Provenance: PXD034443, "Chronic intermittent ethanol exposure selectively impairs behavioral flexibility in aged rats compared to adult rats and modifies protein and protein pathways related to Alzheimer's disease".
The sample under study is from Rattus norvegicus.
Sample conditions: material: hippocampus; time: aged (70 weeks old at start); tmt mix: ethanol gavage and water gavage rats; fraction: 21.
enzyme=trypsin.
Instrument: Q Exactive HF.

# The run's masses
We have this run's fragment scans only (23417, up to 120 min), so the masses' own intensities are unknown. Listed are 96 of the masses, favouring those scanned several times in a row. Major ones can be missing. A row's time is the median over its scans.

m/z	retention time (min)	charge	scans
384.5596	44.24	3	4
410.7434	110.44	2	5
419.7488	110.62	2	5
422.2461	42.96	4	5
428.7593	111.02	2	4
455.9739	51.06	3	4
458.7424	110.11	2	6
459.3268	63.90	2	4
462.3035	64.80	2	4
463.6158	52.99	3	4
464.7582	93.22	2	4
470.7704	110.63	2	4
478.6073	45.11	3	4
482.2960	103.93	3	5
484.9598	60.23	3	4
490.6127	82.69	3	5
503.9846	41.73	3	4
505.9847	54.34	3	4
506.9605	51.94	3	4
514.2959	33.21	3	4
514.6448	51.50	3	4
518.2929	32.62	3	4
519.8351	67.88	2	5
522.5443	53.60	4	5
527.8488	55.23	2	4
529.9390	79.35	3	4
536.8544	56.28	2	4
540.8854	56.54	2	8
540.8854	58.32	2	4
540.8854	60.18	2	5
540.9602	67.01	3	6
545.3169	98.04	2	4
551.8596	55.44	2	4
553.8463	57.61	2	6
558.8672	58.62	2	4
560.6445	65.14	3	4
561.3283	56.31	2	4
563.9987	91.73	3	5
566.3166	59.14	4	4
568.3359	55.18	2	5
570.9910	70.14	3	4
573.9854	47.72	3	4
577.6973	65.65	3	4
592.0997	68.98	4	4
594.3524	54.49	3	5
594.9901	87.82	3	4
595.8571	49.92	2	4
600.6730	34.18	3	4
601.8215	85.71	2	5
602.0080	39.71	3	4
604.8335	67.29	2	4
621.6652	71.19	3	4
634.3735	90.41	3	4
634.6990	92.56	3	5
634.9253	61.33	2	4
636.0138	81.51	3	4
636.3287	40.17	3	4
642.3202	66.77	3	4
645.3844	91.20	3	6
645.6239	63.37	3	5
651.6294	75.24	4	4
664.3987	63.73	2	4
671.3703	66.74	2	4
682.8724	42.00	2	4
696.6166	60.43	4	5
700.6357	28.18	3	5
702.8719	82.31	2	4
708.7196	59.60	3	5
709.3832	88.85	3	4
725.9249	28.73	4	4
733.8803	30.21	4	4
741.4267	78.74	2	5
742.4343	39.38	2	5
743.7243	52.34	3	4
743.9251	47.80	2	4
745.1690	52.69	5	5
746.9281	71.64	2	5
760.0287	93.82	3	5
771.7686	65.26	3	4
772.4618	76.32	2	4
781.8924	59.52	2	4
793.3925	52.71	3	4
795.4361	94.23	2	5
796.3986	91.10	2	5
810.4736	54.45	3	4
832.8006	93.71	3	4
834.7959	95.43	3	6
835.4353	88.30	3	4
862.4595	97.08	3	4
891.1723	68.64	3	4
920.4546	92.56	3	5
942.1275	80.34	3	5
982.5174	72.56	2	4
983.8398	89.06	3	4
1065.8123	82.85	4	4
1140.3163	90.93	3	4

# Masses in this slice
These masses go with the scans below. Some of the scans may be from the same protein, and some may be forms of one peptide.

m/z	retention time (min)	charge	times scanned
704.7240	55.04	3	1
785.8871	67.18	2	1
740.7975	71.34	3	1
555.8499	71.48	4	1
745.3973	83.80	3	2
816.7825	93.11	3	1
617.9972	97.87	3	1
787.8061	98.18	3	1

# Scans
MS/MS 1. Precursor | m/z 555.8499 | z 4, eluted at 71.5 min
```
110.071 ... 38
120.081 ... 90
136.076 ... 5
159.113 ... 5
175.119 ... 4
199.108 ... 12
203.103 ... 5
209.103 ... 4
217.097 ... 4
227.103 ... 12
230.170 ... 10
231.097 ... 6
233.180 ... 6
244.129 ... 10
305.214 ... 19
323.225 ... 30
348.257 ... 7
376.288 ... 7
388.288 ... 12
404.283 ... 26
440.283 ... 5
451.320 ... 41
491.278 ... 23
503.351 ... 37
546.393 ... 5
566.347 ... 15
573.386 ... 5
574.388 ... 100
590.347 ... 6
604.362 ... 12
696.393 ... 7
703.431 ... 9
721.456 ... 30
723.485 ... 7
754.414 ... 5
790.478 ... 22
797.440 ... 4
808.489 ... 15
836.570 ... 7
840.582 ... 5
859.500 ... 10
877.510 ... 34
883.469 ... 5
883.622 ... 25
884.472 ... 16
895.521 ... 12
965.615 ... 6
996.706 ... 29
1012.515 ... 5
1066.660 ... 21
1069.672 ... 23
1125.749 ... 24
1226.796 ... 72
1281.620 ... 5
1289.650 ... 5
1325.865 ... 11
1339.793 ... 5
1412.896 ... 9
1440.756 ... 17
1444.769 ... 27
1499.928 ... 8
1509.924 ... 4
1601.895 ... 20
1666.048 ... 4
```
Peak assignments: [(120.081, "F immonium"), (203.103, "internal-TE-CO"), (231.097, "internal-TE"), (305.214, "tag ion"), (376.288, "a1"), (404.283, "b1"), (451.320, "y1"), (503.351, "b2"), (546.393, "a3"), (574.388, "b3"), (721.456, "b4"), (790.478, "b5-H2O"), (808.489, "b5"), (877.510, "b6-H2O"), (883.622, "y2"), (895.521, "b6"), (996.706, "y3"), (1125.749, "y4"), (1226.796, "y5"), (1325.865, "y6"), (1412.896, "y7"), (1499.928, "y8")]
Ranked matches:
1) [TMTpro]-VVAFSSVTELK[TMTpro]K[TMTpro] [0.99]
Protein: ATP-dependent 6-phosphofructokinase, liver type (Pfkl, P30835)

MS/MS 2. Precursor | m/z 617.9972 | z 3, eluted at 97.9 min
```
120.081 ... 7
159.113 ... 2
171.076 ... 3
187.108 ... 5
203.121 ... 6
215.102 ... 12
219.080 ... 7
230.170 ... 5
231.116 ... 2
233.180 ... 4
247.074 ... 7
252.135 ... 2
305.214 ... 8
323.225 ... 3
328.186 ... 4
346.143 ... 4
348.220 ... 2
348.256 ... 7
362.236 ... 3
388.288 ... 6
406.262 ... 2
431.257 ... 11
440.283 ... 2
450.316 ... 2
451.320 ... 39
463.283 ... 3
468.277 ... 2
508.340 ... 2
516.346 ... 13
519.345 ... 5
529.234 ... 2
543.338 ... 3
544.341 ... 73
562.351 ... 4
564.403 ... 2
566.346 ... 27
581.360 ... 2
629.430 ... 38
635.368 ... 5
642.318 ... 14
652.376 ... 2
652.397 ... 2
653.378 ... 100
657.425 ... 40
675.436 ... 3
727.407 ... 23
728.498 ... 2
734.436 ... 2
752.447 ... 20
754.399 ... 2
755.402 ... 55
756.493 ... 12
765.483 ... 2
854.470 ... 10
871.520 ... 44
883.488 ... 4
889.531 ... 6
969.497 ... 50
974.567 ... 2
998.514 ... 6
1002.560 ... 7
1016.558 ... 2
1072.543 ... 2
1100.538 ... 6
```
Peak assignments: [(159.113, "internal-VS-CO"), (187.108, "internal-VS"), (203.121, "internal-MV-CO"), (215.102, "internal-VD"), (219.080, "internal-DM-CO"), (231.116, "internal-MV"), (247.074, "internal-DM"), (305.214, "tag ion"), (328.186, "internal-IVD"), (346.143, "internal-VDM"), (362.236, "b1"), (431.257, "b2-H3PO4"), (451.320, "y1"), (529.234, "b2"), (544.341, "b3-H3PO4"), (566.346, "y2"), (635.368, "y3-H2O"), (642.318, "b3"), (653.378, "y3"), (657.425, "b4-H3PO4"), (727.407, "a4"), (734.436, "y4-H2O"), (752.447, "y4"), (755.402, "b4"), (756.493, "b5-H3PO4"), (854.470, "b5"), (871.520, "b6-H3PO4"), (883.488, "y5"), (969.497, "b6"), (998.514, "y6"), (1002.560, "b7-H3PO4"), (1072.543, "a7"), (1100.538, "b7")]
Ranked matches:
1) [TMTpro]-GS[Phospho]LIVDMVSDK[TMTpro] [0.99]
Protein: Glutamate receptor ionotropic, NMDA 2A (Grin2a, Q00959)

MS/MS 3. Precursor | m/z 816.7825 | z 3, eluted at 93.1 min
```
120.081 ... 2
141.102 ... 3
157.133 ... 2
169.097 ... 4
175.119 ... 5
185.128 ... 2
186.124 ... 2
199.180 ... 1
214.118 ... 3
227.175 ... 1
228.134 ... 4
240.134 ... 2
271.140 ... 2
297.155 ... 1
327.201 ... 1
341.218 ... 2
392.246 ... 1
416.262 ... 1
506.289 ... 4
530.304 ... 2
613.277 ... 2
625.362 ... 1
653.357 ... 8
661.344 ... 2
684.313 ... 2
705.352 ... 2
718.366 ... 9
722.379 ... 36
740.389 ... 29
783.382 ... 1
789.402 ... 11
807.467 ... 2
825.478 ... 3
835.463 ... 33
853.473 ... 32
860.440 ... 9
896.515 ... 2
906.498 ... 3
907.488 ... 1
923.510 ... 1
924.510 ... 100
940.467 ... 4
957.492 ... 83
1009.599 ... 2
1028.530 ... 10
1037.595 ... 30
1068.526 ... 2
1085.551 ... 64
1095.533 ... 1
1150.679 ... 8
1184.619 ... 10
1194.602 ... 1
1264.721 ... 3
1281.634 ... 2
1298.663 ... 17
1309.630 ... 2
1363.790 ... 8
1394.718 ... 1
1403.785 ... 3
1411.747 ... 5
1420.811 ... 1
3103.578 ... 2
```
Peak assignments: [(120.081, "F immonium"), (141.102, "internal-AP-CO"), (157.133, "internal-LA-CO"), (169.097, "internal-AP"), (175.119, "y1"), (185.128, "internal-LA"), (186.124, "internal-NV-CO"), (199.180, "internal-IL-CO"), (214.118, "internal-NV"), (227.175, "internal-IL"), (228.134, "internal-LN"), (240.134, "internal-APA"), (271.140, "internal-NVG"), (297.155, "internal-GAPA"), (327.201, "internal-LNV"), (341.218, "internal-ILN"), (392.246, "b1"), (416.262, "y4"), (506.289, "b2"), (530.304, "y5"), (625.362, "a3"), (653.357, "b3"), (661.344, "y6"), (718.366, "y7"), (722.379, "b4-H2O"), (740.389, "b4"), (789.402, "y8"), (825.478, "a5"), (835.463, "b5-H2O"), (853.473, "b5"), (860.440, "y9"), (896.515, "a6"), (906.498, "b6-H2O"), (907.488, "b6-NH3"), (924.510, "b6"), (940.467, "y10-NH3"), (957.492, "y10"), (1009.599, "a7"), (1028.530, "y11"), (1037.595, "b7"), (1068.526, "y12-NH3"), (1085.551, "y12"), (1150.679, "b8"), (1184.619, "y13"), (1264.721, "b9"), (1281.634, "y14-NH3"), (1298.663, "y14"), (1363.790, "b10"), (1394.718, "y15-NH3"), (1403.785, "b11-NH3"), (1411.747, "y15"), (1420.811, "b11")]
Ranked matches:
1) [TMTpro]-SNFSLAILNVGAPAAGMNAAVR [0.99]
Protein: ATP-dependent 6-phosphofructokinase, liver type (Pfkl, P30835)

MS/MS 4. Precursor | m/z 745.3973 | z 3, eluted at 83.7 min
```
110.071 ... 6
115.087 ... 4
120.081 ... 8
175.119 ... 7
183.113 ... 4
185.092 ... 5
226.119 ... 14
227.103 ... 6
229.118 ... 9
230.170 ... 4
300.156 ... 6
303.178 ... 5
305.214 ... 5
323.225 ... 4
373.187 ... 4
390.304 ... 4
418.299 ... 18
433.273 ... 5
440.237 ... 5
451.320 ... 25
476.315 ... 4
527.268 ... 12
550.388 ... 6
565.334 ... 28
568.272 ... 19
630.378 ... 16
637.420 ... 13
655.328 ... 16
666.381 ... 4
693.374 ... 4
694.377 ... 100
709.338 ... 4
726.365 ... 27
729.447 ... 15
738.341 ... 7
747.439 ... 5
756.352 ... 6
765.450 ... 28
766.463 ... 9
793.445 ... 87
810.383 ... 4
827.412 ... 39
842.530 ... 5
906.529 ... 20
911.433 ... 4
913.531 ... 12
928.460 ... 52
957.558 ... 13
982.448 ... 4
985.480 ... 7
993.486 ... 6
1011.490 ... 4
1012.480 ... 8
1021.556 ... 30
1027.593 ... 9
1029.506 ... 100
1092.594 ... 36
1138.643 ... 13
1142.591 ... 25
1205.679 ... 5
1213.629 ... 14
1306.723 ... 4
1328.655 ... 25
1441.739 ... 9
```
Peak assignments: [(110.071, "H immonium"), (175.119, "y1"), (229.118, "internal-EV"), (300.156, "internal-IDA"), (303.178, "y2"), (305.214, "tag ion"), (390.304, "a1"), (418.299, "b1"), (440.237, "y3"), (527.268, "y4"), (565.334, "b2"), (630.378, "b3-CH4SO"), (655.328, "y5"), (666.381, "a3"), (694.377, "b3"), (709.338, "y6-NH3"), (726.365, "y6"), (729.447, "b4-CH4SO"), (765.450, "a4"), (793.445, "b4"), (810.383, "y7-NH3"), (827.412, "y7"), (842.530, "b5-CH4SO"), (906.529, "b5"), (911.433, "y8-NH3"), (928.460, "y8"), (957.558, "b6-CH4SO"), (1011.490, "y9-H2O"), (1012.480, "y9-NH3"), (1021.556, "b6"), (1029.506, "y9"), (1092.594, "b7"), (1142.591, "y10"), (1205.679, "b8"), (1213.629, "y11"), (1306.723, "b9"), (1328.655, "y12"), (1441.739, "y13")]
Ranked matches:
1) [TMTpro]-IM[Oxidation]EVIDAITTTAQSHQR [0.99]
Protein: ATP-dependent 6-phosphofructokinase, liver type (Pfkl, P30835)

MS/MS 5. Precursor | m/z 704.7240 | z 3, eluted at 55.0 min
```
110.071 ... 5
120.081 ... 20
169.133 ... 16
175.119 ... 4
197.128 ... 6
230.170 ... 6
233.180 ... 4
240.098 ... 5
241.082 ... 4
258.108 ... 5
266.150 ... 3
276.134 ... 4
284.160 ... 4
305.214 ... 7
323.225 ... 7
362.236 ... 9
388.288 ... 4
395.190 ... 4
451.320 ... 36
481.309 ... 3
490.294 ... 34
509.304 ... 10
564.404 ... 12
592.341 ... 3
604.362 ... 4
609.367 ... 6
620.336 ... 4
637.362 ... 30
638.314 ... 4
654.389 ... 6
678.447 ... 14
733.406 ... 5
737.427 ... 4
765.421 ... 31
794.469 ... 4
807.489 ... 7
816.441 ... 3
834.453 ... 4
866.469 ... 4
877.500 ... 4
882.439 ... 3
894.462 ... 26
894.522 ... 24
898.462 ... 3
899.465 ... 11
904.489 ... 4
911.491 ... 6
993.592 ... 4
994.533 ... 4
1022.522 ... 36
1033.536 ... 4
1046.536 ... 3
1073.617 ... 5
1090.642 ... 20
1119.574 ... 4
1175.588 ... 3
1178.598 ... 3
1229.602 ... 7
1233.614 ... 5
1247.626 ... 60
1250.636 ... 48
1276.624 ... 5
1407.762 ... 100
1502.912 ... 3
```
Peak assignments: [(120.081, "F immonium"), (169.133, "internal-PV-CO"), (197.128, "internal-PV"), (240.098, "internal-QE-H2O"), (258.108, "internal-QE"), (266.150, "internal-PVS-H2O"), (276.134, "internal-QF"), (284.160, "internal-PVS"), (305.214, "tag ion"), (362.236, "b1"), (451.320, "y1"), (490.294, "b2"), (564.404, "y2"), (609.367, "a3"), (620.336, "b3-NH3"), (637.362, "b3"), (678.447, "y3"), (737.427, "a4"), (765.421, "b4"), (807.489, "y4"), (866.469, "a5"), (877.500, "y5-NH3"), (894.462, "b5"), (894.522, "y5"), (993.592, "y6"), (994.533, "a6"), (1022.522, "b6"), (1073.617, "y7-NH3"), (1090.642, "y7"), (1119.574, "b7")]
Ranked matches:
1) [TMTpro]-GQFQEQPVSENLK[TMTpro] [0.99]
Protein: Collagen type IV alpha 6 chain (Col4a6, A0ABK0M462)

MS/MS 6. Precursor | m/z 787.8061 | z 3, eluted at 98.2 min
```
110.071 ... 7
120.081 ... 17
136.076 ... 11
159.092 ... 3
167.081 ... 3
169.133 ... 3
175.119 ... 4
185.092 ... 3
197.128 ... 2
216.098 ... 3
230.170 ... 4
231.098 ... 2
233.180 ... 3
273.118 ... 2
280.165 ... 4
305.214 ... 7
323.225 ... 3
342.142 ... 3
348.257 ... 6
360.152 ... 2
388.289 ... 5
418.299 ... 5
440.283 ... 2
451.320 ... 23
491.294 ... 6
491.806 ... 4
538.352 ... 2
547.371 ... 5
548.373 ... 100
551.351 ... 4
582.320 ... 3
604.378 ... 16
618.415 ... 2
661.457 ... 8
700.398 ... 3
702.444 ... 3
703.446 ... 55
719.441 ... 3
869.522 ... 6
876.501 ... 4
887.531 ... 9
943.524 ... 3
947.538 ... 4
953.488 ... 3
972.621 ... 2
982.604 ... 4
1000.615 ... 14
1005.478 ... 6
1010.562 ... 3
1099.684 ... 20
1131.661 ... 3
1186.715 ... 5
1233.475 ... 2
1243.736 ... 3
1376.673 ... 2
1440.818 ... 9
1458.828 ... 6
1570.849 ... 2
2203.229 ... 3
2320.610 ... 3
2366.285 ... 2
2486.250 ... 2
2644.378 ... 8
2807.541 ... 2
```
Peak assignments: [(159.092, "W immonium"), (167.081, "internal-PS-H2O"), (169.133, "internal-VP-CO"), (185.092, "internal-PS"), (197.128, "internal-VP"), (216.098, "internal-NT"), (231.098, "internal-TE"), (273.118, "internal-GNT"), (305.214, "tag ion"), (360.152, "internal-SGNT"), (451.320, "y1"), (491.294, "b1"), (548.373, "y2"), (604.378, "b2"), (661.457, "y3"), (703.446, "b3"), (869.522, "b5-H2O"), (887.531, "b5"), (972.621, "a6"), (982.604, "b6-H2O"), (1000.615, "b6"), (1099.684, "b7"), (1186.715, "b8"), (1243.736, "b9"), (1440.818, "b11-H2O"), (1458.828, "b11"), (1570.849, "b12-NH3")]
Ranked matches:
1) [TMTpro]-WIVPSLVSGNTELIPK[TMTpro] [0.99]
Protein: Glutamate receptor ionotropic, NMDA 2A (Grin2a, Q00959)

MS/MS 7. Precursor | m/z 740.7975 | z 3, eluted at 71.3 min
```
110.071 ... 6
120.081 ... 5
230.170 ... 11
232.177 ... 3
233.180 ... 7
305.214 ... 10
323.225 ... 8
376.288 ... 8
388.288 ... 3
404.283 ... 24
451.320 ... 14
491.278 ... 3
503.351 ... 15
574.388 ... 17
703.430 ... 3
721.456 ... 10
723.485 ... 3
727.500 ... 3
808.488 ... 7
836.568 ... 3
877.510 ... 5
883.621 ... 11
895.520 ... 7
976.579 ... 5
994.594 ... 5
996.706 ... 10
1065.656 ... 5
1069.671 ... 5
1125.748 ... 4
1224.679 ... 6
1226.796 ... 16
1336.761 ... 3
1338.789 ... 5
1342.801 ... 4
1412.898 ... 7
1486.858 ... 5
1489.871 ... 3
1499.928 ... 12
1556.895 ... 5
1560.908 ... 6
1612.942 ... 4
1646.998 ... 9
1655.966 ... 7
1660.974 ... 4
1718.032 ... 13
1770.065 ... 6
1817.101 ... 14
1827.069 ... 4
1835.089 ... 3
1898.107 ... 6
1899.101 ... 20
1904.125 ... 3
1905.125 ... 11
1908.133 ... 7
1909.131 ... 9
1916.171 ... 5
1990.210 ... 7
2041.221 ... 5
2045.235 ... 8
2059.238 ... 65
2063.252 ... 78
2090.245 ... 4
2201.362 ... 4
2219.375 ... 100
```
The same neutral mass as scan 1, at another charge and at about the same time. The peaks in common include scan 1's b6, y1, y2, y3, y4, y5, y7 and y8.
Peak assignments: [(120.081, "F immonium"), (305.214, "tag ion"), (376.288, "a1"), (404.283, "b1"), (451.320, "y1"), (503.351, "b2"), (574.388, "b3"), (721.456, "b4"), (808.488, "b5"), (877.510, "b6-H2O"), (883.621, "y2"), (895.520, "b6"), (976.579, "b7-H2O"), (994.594, "b7"), (996.706, "y3"), (1125.748, "y4"), (1224.679, "b9"), (1226.796, "y5"), (1412.898, "y7"), (1499.928, "y8"), (1646.998, "y9"), (1718.032, "y10"), (1770.065, "b11"), (1817.101, "y11")]
Ranked matches:
1) [TMTpro]-VVAFSSVTELK[TMTpro]K[TMTpro] [0.99]
Protein: ATP-dependent 6-phosphofructokinase, liver type (Pfkl, P30835)

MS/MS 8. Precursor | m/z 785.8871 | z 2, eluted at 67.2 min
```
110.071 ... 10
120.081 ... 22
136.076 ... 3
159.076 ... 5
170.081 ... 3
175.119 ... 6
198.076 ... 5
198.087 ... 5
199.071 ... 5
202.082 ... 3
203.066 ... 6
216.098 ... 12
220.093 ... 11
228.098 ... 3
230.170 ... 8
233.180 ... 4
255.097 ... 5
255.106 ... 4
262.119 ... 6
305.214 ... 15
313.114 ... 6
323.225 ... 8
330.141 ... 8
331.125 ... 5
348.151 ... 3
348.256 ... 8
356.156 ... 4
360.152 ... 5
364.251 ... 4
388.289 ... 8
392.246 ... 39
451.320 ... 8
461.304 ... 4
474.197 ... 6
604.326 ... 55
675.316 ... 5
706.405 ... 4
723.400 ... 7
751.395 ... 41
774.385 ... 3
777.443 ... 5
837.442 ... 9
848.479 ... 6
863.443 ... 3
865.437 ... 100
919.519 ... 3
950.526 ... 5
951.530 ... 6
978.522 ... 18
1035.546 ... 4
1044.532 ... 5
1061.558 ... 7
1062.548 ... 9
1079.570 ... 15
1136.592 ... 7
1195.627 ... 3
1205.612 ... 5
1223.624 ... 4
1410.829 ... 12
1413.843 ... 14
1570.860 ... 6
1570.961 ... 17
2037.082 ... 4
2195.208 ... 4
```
Peak assignments: [(120.081, "F immonium"), (159.076, "internal-TG"), (198.087, "internal-SQ-H2O"), (202.082, "y2-H2O"), (203.066, "y2-NH3"), (216.098, "internal-SQ"), (220.093, "y2"), (262.119, "internal-FN"), (305.214, "tag ion"), (330.141, "y3-H2O"), (331.125, "y3-NH3"), (348.151, "y3"), (360.152, "internal-GSQS"), (364.251, "a1"), (392.246, "b1"), (461.304, "a2"), (474.197, "y5-H2O"), (604.326, "b3"), (723.400, "a4"), (751.395, "b4"), (837.442, "a5"), (865.437, "b5"), (950.526, "a6"), (951.530, "a6 13C"), (978.522, "b6"), (1061.558, "b7-H2O"), (1062.548, "b7-NH3"), (1079.570, "b7"), (1136.592, "b8"), (1195.627, "a9"), (1205.612, "b9-H2O"), (1223.624, "b9")]
Ranked matches:
1) [TMTpro]-SPDFNLTGSQSN [0.99]
Protein: Glutamate receptor ionotropic, NMDA 2A (Grin2a, Q00959)

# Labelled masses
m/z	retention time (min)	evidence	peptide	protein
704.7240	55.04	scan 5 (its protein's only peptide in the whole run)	[TMTpro]-GQFQEQPVSENLK[TMTpro]	Col4a6 (rests on one peptide)
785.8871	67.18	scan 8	[TMTpro]-SPDFNLTGSQSN	Grin2a
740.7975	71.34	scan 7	[TMTpro]-VVAFSSVTELK[TMTpro]K[TMTpro]	Pfkl
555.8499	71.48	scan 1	[TMTpro]-VVAFSSVTELK[TMTpro]K[TMTpro]	Pfkl
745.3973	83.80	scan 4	[TMTpro]-IM[Oxidation]EVIDAITTTAQSHQR	Pfkl
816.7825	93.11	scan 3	[TMTpro]-SNFSLAILNVGAPAAGMNAAVR	Pfkl
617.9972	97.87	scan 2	[TMTpro]-GS[Phospho]LIVDMVSDK[TMTpro]	Grin2a
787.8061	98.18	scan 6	[TMTpro]-WIVPSLVSGNTELIPK[TMTpro]	Grin2a

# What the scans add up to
- Scans 1, 3, 4 and 7: 3 peptides of ATP-dependent 6-phosphofructokinase, liver type (Pfkl, P30835). These scans cover residues 185-201, 398-419 and 716-727 of its 780 residues.
- Scans 2, 6 and 8: 3 peptides of Glutamate receptor ionotropic, NMDA 2A (Grin2a, Q00959). These scans cover residues 255-270, 882-893 and 928-938 of its 1464 residues.